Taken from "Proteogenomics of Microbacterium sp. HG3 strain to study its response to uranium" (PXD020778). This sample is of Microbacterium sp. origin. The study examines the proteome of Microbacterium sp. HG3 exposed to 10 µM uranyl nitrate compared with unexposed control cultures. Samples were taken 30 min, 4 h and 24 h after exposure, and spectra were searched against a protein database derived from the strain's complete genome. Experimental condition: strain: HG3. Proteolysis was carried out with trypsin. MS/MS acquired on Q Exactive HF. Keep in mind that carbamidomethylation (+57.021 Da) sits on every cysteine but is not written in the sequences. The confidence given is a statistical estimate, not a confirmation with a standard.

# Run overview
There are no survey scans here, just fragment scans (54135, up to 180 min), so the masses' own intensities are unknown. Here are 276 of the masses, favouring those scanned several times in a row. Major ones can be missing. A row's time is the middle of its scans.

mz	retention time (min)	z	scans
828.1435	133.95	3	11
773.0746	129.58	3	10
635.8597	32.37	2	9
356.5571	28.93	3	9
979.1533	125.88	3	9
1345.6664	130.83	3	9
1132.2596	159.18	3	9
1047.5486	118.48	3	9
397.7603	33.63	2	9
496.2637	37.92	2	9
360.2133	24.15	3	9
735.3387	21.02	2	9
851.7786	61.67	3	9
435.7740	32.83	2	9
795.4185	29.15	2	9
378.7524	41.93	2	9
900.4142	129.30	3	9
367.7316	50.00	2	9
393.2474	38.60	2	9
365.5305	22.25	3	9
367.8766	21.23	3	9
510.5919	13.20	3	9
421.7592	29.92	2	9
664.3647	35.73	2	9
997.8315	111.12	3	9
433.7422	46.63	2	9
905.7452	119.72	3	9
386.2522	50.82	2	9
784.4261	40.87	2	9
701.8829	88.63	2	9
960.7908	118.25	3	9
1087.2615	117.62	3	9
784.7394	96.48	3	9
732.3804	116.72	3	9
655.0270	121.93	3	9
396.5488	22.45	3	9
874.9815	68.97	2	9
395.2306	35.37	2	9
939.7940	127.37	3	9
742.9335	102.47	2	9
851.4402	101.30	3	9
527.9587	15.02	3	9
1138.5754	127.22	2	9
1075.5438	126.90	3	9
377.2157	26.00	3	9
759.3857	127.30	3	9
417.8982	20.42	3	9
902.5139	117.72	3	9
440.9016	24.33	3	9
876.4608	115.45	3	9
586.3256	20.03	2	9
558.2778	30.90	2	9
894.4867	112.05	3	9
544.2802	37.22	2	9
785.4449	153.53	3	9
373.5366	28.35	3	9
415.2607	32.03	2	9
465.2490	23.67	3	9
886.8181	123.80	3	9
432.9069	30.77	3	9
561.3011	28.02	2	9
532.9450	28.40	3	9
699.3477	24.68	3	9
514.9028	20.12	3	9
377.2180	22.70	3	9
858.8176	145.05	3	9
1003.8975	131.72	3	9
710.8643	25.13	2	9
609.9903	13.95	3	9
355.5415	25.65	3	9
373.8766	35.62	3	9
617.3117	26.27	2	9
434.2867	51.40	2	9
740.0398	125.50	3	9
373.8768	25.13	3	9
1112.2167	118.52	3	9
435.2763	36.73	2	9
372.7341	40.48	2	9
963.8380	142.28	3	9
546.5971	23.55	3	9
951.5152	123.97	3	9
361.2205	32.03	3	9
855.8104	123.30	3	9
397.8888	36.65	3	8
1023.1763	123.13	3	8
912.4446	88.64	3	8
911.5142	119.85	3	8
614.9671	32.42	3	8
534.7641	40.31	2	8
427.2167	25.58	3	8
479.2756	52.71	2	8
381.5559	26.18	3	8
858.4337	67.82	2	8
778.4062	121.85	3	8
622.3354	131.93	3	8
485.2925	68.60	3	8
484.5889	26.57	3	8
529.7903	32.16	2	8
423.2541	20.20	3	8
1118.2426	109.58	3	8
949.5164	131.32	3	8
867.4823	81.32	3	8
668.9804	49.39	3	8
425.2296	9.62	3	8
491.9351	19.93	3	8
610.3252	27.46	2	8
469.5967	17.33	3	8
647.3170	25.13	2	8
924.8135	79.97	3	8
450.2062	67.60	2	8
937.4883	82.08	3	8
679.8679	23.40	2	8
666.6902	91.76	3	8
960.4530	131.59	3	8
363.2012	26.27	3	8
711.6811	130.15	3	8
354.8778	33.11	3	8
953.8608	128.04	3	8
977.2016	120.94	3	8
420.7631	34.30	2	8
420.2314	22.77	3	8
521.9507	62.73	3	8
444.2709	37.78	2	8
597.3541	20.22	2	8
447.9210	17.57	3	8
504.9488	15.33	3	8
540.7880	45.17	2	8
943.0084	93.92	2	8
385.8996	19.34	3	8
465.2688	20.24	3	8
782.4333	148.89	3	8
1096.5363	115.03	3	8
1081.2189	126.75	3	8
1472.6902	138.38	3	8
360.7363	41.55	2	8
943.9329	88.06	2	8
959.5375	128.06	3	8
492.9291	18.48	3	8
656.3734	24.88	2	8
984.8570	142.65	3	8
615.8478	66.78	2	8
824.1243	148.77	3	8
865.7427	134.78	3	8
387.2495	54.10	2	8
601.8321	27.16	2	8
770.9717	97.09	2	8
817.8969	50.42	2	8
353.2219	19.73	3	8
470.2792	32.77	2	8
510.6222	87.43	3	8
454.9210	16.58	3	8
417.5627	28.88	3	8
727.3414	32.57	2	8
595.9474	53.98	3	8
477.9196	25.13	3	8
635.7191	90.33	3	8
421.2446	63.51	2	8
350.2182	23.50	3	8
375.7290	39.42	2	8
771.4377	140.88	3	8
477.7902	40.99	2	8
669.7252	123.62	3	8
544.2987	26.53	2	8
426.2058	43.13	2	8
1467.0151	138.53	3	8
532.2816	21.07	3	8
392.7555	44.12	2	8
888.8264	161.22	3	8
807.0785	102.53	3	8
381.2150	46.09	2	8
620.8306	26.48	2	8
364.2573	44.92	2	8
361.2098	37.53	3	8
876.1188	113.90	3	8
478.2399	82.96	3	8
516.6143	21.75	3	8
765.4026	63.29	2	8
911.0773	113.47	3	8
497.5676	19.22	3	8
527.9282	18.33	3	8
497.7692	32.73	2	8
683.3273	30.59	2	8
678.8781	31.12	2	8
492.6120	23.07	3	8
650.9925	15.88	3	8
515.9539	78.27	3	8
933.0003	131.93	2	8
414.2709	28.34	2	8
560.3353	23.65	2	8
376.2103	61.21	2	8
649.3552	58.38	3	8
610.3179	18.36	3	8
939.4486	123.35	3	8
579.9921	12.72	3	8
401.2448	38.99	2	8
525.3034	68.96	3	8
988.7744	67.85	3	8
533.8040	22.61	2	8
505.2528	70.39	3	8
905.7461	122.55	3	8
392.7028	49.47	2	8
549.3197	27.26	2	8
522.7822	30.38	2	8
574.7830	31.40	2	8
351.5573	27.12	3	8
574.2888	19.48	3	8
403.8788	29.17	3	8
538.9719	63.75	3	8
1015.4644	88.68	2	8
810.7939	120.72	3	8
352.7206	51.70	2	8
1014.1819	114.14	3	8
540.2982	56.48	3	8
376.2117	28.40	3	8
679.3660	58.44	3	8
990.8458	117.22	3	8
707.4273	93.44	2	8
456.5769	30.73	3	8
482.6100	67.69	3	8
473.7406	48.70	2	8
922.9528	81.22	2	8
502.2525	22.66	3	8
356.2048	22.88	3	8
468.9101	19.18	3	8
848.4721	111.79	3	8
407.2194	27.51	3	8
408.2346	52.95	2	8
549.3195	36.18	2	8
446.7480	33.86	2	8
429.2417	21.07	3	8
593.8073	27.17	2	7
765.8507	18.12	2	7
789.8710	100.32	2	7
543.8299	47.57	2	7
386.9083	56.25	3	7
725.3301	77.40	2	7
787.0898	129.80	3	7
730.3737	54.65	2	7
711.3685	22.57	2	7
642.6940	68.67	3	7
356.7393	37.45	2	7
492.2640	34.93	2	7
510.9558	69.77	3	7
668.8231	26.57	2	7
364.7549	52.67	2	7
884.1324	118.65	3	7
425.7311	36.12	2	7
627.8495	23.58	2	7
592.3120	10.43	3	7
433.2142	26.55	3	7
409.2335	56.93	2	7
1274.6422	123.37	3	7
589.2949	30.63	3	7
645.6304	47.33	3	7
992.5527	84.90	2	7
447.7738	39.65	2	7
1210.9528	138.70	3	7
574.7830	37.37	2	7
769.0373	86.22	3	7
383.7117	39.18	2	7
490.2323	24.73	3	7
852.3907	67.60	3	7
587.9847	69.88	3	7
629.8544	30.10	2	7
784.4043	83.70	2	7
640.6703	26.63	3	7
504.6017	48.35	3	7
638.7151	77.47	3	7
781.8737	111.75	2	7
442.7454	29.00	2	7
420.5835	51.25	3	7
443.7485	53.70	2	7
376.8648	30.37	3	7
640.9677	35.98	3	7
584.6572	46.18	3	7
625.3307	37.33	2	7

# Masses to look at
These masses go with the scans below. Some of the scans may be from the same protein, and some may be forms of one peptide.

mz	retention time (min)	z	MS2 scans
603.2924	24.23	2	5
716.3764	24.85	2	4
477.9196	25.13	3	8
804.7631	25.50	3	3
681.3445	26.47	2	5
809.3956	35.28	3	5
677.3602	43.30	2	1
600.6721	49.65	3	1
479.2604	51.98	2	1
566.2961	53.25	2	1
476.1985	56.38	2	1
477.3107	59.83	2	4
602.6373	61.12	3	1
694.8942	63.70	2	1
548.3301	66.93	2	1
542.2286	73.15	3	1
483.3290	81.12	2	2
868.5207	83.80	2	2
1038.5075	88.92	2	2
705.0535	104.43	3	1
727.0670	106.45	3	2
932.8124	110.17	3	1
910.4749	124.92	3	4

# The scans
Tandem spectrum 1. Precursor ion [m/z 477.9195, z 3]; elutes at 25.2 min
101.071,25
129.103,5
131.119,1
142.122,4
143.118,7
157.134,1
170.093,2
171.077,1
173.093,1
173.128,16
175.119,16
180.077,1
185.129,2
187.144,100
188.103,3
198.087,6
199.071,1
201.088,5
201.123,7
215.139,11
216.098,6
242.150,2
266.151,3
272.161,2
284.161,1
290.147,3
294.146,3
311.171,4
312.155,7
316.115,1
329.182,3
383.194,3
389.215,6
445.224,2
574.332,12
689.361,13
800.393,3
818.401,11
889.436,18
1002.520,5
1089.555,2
Candidate: TLQSLAEDGKVDR
Posterior probability: 99%
Marked peaks: 187.144 -> a2; 101.071 -> immonium Q; 889.436 -> y8; 175.119 -> y1; 173.128 -> SL-CO internal; 689.361 -> y6; 574.332 -> y5; 818.401 -> y7; 215.139 -> b2; 201.123 -> SL internal; 198.087 -> QS-H2O internal; 216.098 -> QS internal; 389.215 -> y3; 1002.520 -> y9; 201.088 -> AE internal; 311.171 -> LQS-H2O internal; 290.147 -> y2; 800.393 -> y7-H2O; 329.182 -> LQS internal; 188.103 -> QS-CO internal; 1089.555 -> y10; 445.224 -> y8^2; 272.161 -> SLA internal; 242.150 -> LQ internal; 185.129 -> LA internal; 316.115 -> AED internal; 173.093 -> AE-CO internal; 157.134 -> LA-CO internal

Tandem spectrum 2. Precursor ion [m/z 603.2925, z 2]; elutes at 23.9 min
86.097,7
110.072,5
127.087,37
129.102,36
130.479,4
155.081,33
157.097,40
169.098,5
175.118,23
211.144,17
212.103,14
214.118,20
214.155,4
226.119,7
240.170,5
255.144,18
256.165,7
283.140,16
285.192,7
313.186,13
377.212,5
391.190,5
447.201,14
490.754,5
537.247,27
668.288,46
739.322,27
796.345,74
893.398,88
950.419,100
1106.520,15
Candidate: VGVGPGAMCTTR
Posterior probability: 99%
Source protein: GMP reductase (guaB1, A0AAJ5V6T2, Microbacterium maritypicum)
Marked peaks: 950.419 -> y9; 893.398 -> y8; 796.345 -> y7; 668.288 -> y5; 157.097 -> b2; 127.087 -> GP-CO internal; 129.102 -> a2; 155.081 -> GP internal; 739.322 -> y6; 537.247 -> y4; 175.118 -> y1; 214.118 -> GVG internal; 283.140 -> GPGA internal; 1106.520 -> y11; 212.103 -> GPG internal; 447.201 -> y8^2; 313.186 -> b4; 285.192 -> a4; 226.119 -> PGA internal; 256.165 -> b3; 377.212 -> y3

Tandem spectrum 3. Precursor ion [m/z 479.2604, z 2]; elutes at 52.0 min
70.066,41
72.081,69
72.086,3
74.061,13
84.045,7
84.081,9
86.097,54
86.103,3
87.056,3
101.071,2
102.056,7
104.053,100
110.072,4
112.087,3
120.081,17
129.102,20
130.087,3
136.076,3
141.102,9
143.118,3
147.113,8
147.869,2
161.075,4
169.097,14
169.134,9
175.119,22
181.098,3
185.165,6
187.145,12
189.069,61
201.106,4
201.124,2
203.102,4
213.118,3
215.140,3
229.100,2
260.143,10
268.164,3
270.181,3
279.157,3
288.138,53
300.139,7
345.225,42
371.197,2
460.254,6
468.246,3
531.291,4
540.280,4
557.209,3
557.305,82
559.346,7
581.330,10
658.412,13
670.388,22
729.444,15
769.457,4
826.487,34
Candidate: MGVLPDGIR
Posterior probability: 90%
Source protein: ABC transporter ATP-binding protein (PWF71_03725, A0AAJ5VCL7, Microbacterium maritypicum)
Marked peaks: 104.053 -> immonium M; 557.305 -> y5; 72.081 -> immonium V; 189.069 -> b2; 86.097 -> immonium L/I; 288.138 -> b3; 345.225 -> y3; 70.066 -> immonium P; 175.119 -> y1; 670.388 -> y6; 260.143 -> a3; 460.254 -> y4; 769.457 -> y7; 161.075 -> a2; 540.280 -> y5-NH3; 270.181 -> GVL internal; 112.087 -> immonium R-NH3; 279.157 -> y5^2

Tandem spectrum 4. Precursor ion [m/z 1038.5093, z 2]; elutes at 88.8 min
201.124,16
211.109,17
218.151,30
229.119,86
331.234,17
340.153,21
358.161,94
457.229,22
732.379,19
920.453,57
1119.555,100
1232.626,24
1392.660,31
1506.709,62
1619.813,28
Candidate: EVEVLNCLAQGMSNAEIAK
Posterior probability: 99%
Marked peaks: 1119.555 -> y11; 358.161 -> b3; 229.119 -> b2; 1506.709 -> y14; 920.453 -> y9; 1392.660 -> y13; 218.151 -> y2; 1619.813 -> y15; 1232.626 -> y12; 457.229 -> b4; 340.153 -> b3-H2O; 331.234 -> y3; 211.109 -> b2-H2O; 201.124 -> a2

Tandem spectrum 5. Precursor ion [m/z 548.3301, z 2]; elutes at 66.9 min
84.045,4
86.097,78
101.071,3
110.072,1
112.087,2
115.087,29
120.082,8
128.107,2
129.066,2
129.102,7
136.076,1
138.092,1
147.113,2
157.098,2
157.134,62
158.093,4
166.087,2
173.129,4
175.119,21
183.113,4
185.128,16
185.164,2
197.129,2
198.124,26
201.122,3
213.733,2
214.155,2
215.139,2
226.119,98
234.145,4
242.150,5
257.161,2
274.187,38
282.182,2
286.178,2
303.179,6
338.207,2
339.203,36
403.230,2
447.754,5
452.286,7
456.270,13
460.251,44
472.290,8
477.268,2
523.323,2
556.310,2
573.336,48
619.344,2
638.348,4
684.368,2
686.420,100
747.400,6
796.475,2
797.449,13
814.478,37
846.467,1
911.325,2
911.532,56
Candidate: ALPQLLGEVR
Posterior probability: 99%
Source protein: HIT domain-containing protein (F6W70_08670, A0AAD3X563, Microbacterium maritypicum)
Marked peaks: 686.420 -> y6; 226.119 -> PQ internal; 86.097 -> immonium L/I; 157.134 -> a2; 911.532 -> y8; 573.336 -> y5; 460.251 -> y4; 274.187 -> y2; 814.478 -> y7; 339.203 -> LPQ internal; 198.124 -> PQ-CO internal; 175.119 -> y1; 185.128 -> b2; 456.270 -> y8^2; 797.449 -> y7-NH3; 452.286 -> LPQL internal; 447.754 -> y8-NH3^2; 638.348 -> PQLLGE internal; 84.045 -> immonium E-H2O; 158.093 -> y1-NH3; 101.071 -> immonium Q; 403.230 -> y3; 257.161 -> y2-NH3; 796.475 -> y7-H2O; 556.310 -> y5-NH3; 282.182 -> b3; 112.087 -> immonium R-NH3; 523.323 -> b5
Probably mixed in: LQGAGVSAIVGAAASGVSK [z=3] - 147.113 -> y1; 234.145 -> y2; 242.150 -> b2; 477.268 -> y5; 619.344 -> y7; 684.368 -> b8; 747.400 -> y9; 846.467 -> y10

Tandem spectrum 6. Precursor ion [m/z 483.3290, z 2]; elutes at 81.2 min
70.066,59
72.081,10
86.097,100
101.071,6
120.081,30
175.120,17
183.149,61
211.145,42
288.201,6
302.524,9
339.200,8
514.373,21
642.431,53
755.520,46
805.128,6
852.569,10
Candidate: LPLQILLR
Posterior probability: 99%
Source protein: LacI family transcriptional regulator (NMQ05_12705, A0ACD4B3A1, Microbacterium maritypicum)
Marked peaks: 86.097 -> immonium L/I; 183.149 -> a2; 70.066 -> immonium P; 642.431 -> y5; 755.520 -> y6; 211.145 -> b2; 514.373 -> y4; 175.120 -> y1; 852.569 -> y7; 288.201 -> y2; 101.071 -> immonium Q

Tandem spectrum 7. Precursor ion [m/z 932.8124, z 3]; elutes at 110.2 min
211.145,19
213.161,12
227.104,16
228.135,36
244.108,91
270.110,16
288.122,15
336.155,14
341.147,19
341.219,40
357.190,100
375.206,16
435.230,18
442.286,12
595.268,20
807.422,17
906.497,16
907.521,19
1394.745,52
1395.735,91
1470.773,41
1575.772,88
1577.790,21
Candidate: GETAYVLLNLFPYNSGHLLVCPYR
Posterior probability: 60%
Source protein: HIT domain-containing protein (F6W70_08670, A0AAD3X563, Microbacterium maritypicum), if the peptide is right
Marked peaks: 1575.772 -> y13; 341.219 -> LLN internal; 1577.790 -> b14-H2O; 595.268 -> y4; 341.147 -> b4-H2O; 435.230 -> y3; 807.422 -> y6; 375.206 -> NLF internal; 270.110 -> b3-H2O; 288.122 -> b3; 336.155 -> TAY internal

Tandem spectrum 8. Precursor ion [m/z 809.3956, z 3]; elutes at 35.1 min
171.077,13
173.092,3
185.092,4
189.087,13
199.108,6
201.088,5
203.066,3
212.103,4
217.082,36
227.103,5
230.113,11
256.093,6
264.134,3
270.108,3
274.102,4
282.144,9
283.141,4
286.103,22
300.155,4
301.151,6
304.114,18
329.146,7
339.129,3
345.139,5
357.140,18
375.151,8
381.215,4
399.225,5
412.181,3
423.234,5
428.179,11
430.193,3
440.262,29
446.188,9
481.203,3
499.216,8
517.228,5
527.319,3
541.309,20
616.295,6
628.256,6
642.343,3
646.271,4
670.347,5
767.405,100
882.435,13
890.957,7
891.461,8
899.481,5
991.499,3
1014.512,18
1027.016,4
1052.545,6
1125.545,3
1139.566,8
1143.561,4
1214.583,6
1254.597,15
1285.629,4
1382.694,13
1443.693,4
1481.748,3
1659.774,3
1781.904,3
Candidate: TDSAAAEPTTVKDSGIDPETPPRA
Posterior probability: 99%
Marked peaks: 767.405 -> y7; 217.082 -> b2; 440.262 -> y4; 286.103 -> b3-H2O; 541.309 -> y5; 304.114 -> b3; 357.140 -> b4-H2O; 1254.597 -> y12; 189.087 -> a2; 1382.694 -> y13; 882.435 -> y8; 230.113 -> SAA internal; 428.179 -> b5-H2O; 446.188 -> b5; 282.144 -> PTT-H2O internal; 1139.566 -> y11; 499.216 -> b6-H2O; 891.461 -> y17^2 isotope; 375.151 -> b4; 890.957 -> y17^2; 1052.545 -> y10; 301.151 -> SAAA internal; 256.093 -> DSA-H2O internal; 628.256 -> b7-H2O; 199.108 -> PT internal; 201.088 -> AE internal; 517.228 -> b6; 399.225 -> PTTV internal; 423.234 -> y4-NH3; 345.139 -> DSAA internal; 670.347 -> y6; 227.103 -> EP internal; 300.155 -> PTT internal; 646.271 -> b7; 274.102 -> DSA internal; 212.103 -> SAA-H2O internal; 527.319 -> PTTVK internal; 173.092 -> AE-CO internal; 1481.748 -> y14; 642.343 -> PTTVKD internal; 203.066 -> DS internal; 1659.774 -> b17

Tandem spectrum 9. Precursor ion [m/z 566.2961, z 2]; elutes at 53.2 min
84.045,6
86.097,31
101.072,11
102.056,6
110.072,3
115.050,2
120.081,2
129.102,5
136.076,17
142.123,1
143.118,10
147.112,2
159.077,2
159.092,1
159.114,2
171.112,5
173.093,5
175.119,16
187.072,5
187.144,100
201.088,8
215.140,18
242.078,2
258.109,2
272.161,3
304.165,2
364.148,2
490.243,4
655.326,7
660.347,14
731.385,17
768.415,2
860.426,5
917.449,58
Candidate: TLGEAGLWER
Posterior probability: 99%
Source protein: RimK family alpha-L-glutamate ligase (NMQ05_08345, A0ACD4BB04, Microbacterium maritypicum)
Marked peaks: 187.144 -> a2; 917.449 -> y8; 86.097 -> immonium L/I; 215.140 -> b2; 731.385 -> y6; 175.119 -> y1; 660.347 -> y5; 143.118 -> LG-CO internal; 201.088 -> EA internal; 84.045 -> immonium E-H2O; 102.056 -> immonium E; 187.072 -> GE internal; 171.112 -> LG internal; 860.426 -> y7; 173.093 -> EA-CO internal; 490.243 -> y3; 272.161 -> b3; 258.109 -> GEA internal; 304.165 -> y2; 159.077 -> GE-CO internal; 159.092 -> immonium W

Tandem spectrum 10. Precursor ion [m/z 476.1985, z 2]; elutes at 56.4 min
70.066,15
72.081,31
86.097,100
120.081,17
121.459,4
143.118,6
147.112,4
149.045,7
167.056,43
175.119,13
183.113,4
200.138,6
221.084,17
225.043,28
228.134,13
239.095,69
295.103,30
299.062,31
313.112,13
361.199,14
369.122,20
Candidate: none found

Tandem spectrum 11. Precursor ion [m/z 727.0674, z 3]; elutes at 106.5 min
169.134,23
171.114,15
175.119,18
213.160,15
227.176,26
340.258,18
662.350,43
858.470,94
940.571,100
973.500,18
Candidate: LLILDEPLEAVDPVSGETIR
Posterior probability: 90%
Source protein: ABC transporter ATP-binding protein (PWF71_03725, A0AAJ5VCL7, Microbacterium maritypicum)
Marked peaks: 858.470 -> y8; 662.350 -> y6; 227.176 -> b2; 340.258 -> b3; 973.500 -> y9; 175.119 -> y1; 171.114 -> AV internal

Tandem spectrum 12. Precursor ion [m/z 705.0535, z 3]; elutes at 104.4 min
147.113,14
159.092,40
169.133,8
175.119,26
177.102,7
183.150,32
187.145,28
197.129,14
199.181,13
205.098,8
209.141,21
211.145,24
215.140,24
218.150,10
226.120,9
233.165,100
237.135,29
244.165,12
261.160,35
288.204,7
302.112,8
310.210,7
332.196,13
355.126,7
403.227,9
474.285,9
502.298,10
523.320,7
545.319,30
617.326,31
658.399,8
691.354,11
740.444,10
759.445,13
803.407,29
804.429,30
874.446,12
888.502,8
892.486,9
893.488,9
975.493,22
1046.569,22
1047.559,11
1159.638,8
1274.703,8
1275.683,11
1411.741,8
Candidate: FLTLVGAHDLGTETLAWLR
Posterior probability: 99%
Source protein: ABC transporter ATP-binding protein (PWF71_03725, A0AAJ5VCL7, Microbacterium maritypicum)
Marked peaks: 233.165 -> a2; 159.092 -> immonium W; 261.160 -> b2; 545.319 -> y4; 175.119 -> y1; 1046.569 -> y9; 759.445 -> y6; 474.285 -> y3; 658.399 -> y5; 1159.638 -> y10; 888.502 -> y7; 1411.741 -> y12; 288.204 -> y2

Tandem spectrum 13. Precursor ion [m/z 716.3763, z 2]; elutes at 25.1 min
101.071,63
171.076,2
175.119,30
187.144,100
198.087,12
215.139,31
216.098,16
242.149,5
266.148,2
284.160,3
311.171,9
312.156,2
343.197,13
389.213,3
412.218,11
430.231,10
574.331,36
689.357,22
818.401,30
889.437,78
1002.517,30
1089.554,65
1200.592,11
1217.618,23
The same neutral mass as scan 1, in a different charge state and at about the same time. Recurring here: that scan's y1, y3, y5, y6, y7, y8, y9 and y10.
Candidate: TLQSLAEDGKVDR
Posterior probability: 99%
Marked peaks: 187.144 -> a2; 889.437 -> y8; 1089.554 -> y10; 101.071 -> immonium Q; 574.331 -> y5; 215.139 -> b2; 818.401 -> y7; 1002.517 -> y9; 175.119 -> y1; 1217.618 -> y11; 689.357 -> y6; 216.098 -> QS internal; 343.197 -> b3; 198.087 -> QS-H2O internal; 1200.592 -> y11-NH3; 412.218 -> b4-H2O; 430.231 -> b4; 242.149 -> LQ internal; 389.213 -> y3

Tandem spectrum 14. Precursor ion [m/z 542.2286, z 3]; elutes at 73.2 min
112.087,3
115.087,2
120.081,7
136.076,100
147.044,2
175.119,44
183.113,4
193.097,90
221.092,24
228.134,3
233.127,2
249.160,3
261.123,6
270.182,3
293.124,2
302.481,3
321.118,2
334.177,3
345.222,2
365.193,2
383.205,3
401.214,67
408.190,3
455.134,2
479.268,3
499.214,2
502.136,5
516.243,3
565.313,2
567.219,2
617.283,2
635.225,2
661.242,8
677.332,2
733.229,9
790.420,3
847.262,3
Candidate: no confident match

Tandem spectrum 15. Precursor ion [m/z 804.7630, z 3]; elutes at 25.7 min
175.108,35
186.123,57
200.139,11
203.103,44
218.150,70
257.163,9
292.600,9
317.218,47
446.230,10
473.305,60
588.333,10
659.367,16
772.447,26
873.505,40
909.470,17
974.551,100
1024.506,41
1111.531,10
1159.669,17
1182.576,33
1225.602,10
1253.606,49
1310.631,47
Candidate: TTPARPVADDSAAGKTTIADGVVAK
Posterior probability: 99%
Marked peaks: 974.551 -> y10; 218.150 -> y2; 473.305 -> y5; 186.123 -> GK internal; 1253.606 -> b13; 1310.631 -> b14; 317.218 -> y3; 203.103 -> b2; 1024.506 -> b10; 873.505 -> y9; 175.108 -> a2; 1182.576 -> b12; 772.447 -> y8; 909.470 -> b9; 1159.669 -> y12; 659.367 -> y7; 200.139 -> y2-H2O; 1111.531 -> b11; 446.230 -> b9-H2O^2; 588.333 -> y6; 257.163 -> AGK internal

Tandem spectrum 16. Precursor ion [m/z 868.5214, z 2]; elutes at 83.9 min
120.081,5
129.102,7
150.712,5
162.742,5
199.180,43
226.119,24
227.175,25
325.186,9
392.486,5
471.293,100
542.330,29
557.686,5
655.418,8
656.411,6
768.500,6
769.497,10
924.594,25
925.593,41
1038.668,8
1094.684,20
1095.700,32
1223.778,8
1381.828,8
Candidate: LLEGTQGIGVILAPQVK
Posterior probability: 90%
Source protein: RimK family alpha-L-glutamate ligase (NMQ05_08345, A0ACD4BB04, Microbacterium maritypicum)
Marked peaks: 471.293 -> y4; 199.180 -> a2; 542.330 -> y5; 924.594 -> y9; 227.175 -> b2; 226.119 -> PQ internal; 1094.684 -> y11; 325.186 -> PQV internal; 655.418 -> y6; 129.102 -> y1-H2O; 768.500 -> y7

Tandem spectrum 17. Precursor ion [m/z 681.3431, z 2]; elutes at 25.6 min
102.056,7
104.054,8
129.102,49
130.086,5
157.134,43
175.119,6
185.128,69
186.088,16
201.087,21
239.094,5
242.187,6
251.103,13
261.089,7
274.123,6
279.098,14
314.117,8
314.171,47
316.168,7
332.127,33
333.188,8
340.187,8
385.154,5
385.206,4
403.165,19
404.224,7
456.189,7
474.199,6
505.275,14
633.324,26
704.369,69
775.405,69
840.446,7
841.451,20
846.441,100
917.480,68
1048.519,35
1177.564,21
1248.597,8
Candidate: IAEMAAAAQTAGTR
Posterior probability: 99%
Marked peaks: 846.441 -> y9; 185.128 -> b2; 704.369 -> y7; 775.405 -> y8; 917.480 -> y10; 314.171 -> b3; 157.134 -> a2; 1048.519 -> y11; 332.127 -> AEM internal; 201.087 -> AE internal; 1177.564 -> y12; 403.165 -> AEMA internal; 505.275 -> y5; 333.188 -> y3; 1248.597 -> y13; 104.054 -> immonium M; 314.117 -> AEM-H2O internal; 404.224 -> y4; 102.056 -> immonium E; 261.089 -> EM internal; 175.119 -> y1; 274.123 -> MAA internal

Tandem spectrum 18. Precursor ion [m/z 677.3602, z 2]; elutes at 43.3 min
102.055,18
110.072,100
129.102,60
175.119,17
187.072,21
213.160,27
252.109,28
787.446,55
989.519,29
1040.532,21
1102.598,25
Candidate: HNIAMPPTAFVR
Posterior probability: 90%
Source protein: RimK family alpha-L-glutamate ligase (NMQ05_08345, A0ACD4BB04, Microbacterium maritypicum)
Marked peaks: 110.072 -> immonium H; 787.446 -> y7; 989.519 -> y9; 252.109 -> b2; 1102.598 -> y10; 175.119 -> y1

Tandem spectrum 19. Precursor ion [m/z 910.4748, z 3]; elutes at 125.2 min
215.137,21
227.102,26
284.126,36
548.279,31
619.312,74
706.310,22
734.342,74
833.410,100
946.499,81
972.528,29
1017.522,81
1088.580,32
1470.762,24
Candidate: LEPSFGPGYVVLGPEVAALVDASQSAR
Posterior probability: 90%
Source protein: Helix-turn-helix domain-containing protein (PWF71_07525, A0AAJ6ARS0, Microbacterium maritypicum)
Marked peaks: 833.410 -> y8; 1017.522 -> y10; 946.499 -> y9; 734.342 -> y7; 619.312 -> y6; 284.126 -> GPE internal; 1088.580 -> y11; 548.279 -> y5; 227.102 -> EP internal; 1470.762 -> y15; 215.137 -> a2

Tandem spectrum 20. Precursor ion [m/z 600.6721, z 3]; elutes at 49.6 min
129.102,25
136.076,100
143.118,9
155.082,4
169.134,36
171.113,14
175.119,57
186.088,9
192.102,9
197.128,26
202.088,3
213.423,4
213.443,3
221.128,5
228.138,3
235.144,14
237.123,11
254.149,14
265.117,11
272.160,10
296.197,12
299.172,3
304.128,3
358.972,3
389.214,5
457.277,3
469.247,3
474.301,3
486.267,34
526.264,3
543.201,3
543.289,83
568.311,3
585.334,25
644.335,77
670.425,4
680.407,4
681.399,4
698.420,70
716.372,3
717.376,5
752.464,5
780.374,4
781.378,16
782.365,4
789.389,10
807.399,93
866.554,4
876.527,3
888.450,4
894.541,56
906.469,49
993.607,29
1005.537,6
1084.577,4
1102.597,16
Candidate: KATVGQLPVVYTGPVDR
Posterior probability: 99%
Marked peaks: 136.076 -> immonium Y; 807.399 -> y7; 543.289 -> y5; 644.335 -> y6; 698.420 -> b7; 175.119 -> y1; 894.541 -> b9; 906.469 -> y8; 169.134 -> PV-CO internal; 486.267 -> y4; 993.607 -> b10; 197.128 -> PV internal; 585.334 -> b6; 1102.597 -> y10; 254.149 -> GPV internal; 296.197 -> PVV internal; 237.123 -> YT-CO internal; 265.117 -> YT internal; 789.389 -> y7-H2O; 272.160 -> ATV internal; 186.088 -> GQ internal; 1005.537 -> y9; 389.214 -> y3; 670.425 -> a7; 155.082 -> GP internal; 680.407 -> b7-H2O; 681.399 -> b7-NH3; 1084.577 -> y10-H2O; 888.450 -> y8-H2O; 568.311 -> b6-NH3; 876.527 -> b9-H2O; 299.172 -> GQL internal; 526.264 -> y5-NH3; 457.277 -> b5

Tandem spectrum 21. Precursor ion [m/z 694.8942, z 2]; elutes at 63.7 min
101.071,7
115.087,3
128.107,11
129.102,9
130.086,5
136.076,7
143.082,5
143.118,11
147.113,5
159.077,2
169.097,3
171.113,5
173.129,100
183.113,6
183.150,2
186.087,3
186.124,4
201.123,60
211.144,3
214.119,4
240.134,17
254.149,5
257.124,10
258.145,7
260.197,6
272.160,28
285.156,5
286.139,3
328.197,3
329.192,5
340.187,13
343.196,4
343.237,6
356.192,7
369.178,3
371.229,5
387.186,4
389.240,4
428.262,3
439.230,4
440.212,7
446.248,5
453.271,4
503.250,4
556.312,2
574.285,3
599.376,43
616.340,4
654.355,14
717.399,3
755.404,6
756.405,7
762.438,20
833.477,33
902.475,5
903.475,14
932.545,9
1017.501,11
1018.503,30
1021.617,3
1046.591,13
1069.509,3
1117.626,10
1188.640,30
Candidate: TVAANVAYPLELK
Posterior probability: 99%
Marked peaks: 173.129 -> a2; 201.123 -> b2; 599.376 -> y5; 833.477 -> y7; 272.160 -> b3; 762.438 -> y6; 340.187 -> PLE internal; 1046.591 -> y9; 143.118 -> VA-CO internal; 1117.626 -> y10; 257.124 -> AAN internal; 932.545 -> y8; 129.102 -> y1-H2O; 136.076 -> immonium Y; 440.212 -> b5-NH3; 356.192 -> VAAN internal; 260.197 -> y2; 183.113 -> b2-H2O; 285.156 -> ANV internal; 130.086 -> y1-NH3; 147.113 -> y1; 171.113 -> VA internal; 143.082 -> AA internal; 371.229 -> y3-H2O; 254.149 -> b3-H2O; 186.124 -> NV-CO internal; 453.271 -> PLEL internal; 343.196 -> b4; 389.240 -> y3; 439.230 -> b5-H2O; 503.250 -> YPLE internal; 214.119 -> NV internal; 186.087 -> AN internal; 211.144 -> PL internal; 115.087 -> AA-CO internal; 556.312 -> b6; 183.150 -> PL-CO internal
Probably mixed in: VTGIDFTPEVGPR [z=2] - 258.145 -> b3; 329.192 -> y3; 428.262 -> y4; 654.355 -> y6; 755.404 -> y7; 902.475 -> y8; 1017.501 -> y9

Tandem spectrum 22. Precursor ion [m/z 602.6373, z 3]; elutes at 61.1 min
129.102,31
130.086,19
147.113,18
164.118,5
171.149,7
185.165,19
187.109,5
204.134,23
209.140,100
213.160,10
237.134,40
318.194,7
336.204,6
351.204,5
Candidate: HVVLEADDRLFCFGK
Posterior probability: 90%
Source protein: RimK family alpha-L-glutamate ligase (NMQ05_08345, A0ACD4BB04, Microbacterium maritypicum)
Marked peaks: 209.140 -> a2; 237.134 -> b2; 129.102 -> y1-H2O; 204.134 -> y2; 130.086 -> y1-NH3; 185.165 -> VL-CO internal; 147.113 -> y1; 213.160 -> VL internal; 318.194 -> b3-H2O; 336.204 -> b3; 351.204 -> y3; 187.109 -> y2-NH3

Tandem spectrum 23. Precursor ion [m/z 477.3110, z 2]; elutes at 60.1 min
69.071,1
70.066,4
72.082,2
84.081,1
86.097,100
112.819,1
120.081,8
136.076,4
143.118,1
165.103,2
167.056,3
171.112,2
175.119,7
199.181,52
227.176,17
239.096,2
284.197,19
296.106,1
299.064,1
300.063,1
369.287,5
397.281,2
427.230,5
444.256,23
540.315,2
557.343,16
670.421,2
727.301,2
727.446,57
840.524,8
Candidate: ILGILPATR
Posterior probability: 99%
Source protein: GMP reductase (guaB1, A0AAJ5V6T2, Microbacterium maritypicum)
Marked peaks: 86.097 -> immonium L/I; 727.446 -> y7; 199.181 -> a2; 444.256 -> y4; 284.197 -> b3; 227.176 -> b2; 557.343 -> y5; 840.524 -> y8; 175.119 -> y1; 369.287 -> a4; 427.230 -> y4-NH3; 70.066 -> immonium P; 397.281 -> b4; 171.112 -> LG internal; 540.315 -> y5-NH3; 670.421 -> y6; 143.118 -> LG-CO internal

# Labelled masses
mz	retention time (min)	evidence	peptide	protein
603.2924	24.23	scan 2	VGVGPGAMCTTR	guaB1
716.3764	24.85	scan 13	TLQSLAEDGKVDR	-
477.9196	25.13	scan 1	TLQSLAEDGKVDR	-
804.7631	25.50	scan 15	TTPARPVADDSAAGKTTIADGVVAK	-
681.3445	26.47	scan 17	IAEMAAAAQTAGTR	-
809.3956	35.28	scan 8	TDSAAAEPTTVKDSGIDPETPPRA	-
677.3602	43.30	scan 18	HNIAMPPTAFVR	RimK family alpha-L-glutamate ligase (A0ACD4BB04)
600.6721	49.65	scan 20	KATVGQLPVVYTGPVDR	-
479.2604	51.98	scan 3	MGVLPDGIR	ABC transporter ATP-binding protein (A0AAJ5VCL7)
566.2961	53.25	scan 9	TLGEAGLWER	RimK family alpha-L-glutamate ligase (A0ACD4BB04)
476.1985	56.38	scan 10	not assigned	-
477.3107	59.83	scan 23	ILGILPATR	guaB1
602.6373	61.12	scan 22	HVVLEADDRLFCFGK	RimK family alpha-L-glutamate ligase (A0ACD4BB04)
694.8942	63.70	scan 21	TVAANVAYPLELK	-
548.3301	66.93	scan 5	ALPQLLGEVR	HIT domain-containing protein (A0AAD3X563)
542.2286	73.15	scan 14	not assigned	-
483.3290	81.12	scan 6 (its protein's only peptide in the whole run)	LPLQILLR	LacI family transcriptional regulator (A0ACD4B3A1) (rests on one peptide)
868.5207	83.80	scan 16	LLEGTQGIGVILAPQVK	RimK family alpha-L-glutamate ligase (A0ACD4BB04)
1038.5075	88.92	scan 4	EVEVLNCLAQGMSNAEIAK	-
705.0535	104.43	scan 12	FLTLVGAHDLGTETLAWLR	ABC transporter ATP-binding protein (A0AAJ5VCL7)
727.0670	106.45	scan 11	LLILDEPLEAVDPVSGETIR	ABC transporter ATP-binding protein (A0AAJ5VCL7)
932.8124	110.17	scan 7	GETAYVLLNLFPYNSGHLLVCPYR (uncertain)	HIT domain-containing protein (A0AAD3X563), if the peptide is right
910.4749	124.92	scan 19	LEPSFGPGYVVLGPEVAALVDASQSAR	Helix-turn-helix domain-containing protein (A0AAJ6ARS0)

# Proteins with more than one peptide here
- Scans 2 and 23: 2 peptides of GMP reductase (guaB1, A0AAJ5V6T2, Microbacterium maritypicum). These scans cover residues 136-144 and 300-311 of its 484 residues.
- Scans 3, 11 and 12: 3 peptides of ABC transporter ATP-binding protein (PWF71_03725, A0AAJ5VCL7, Microbacterium maritypicum). These scans cover residues 85-93, 162-181 and 238-256 of its 258 residues.
- Scans 9, 16, 18 and 22: 4 peptides of RimK family alpha-L-glutamate ligase (NMQ05_08345, A0ACD4BB04, Microbacterium maritypicum). These scans cover residues 110-121, 142-158, 324-333 and 353-367 of its 395 residues.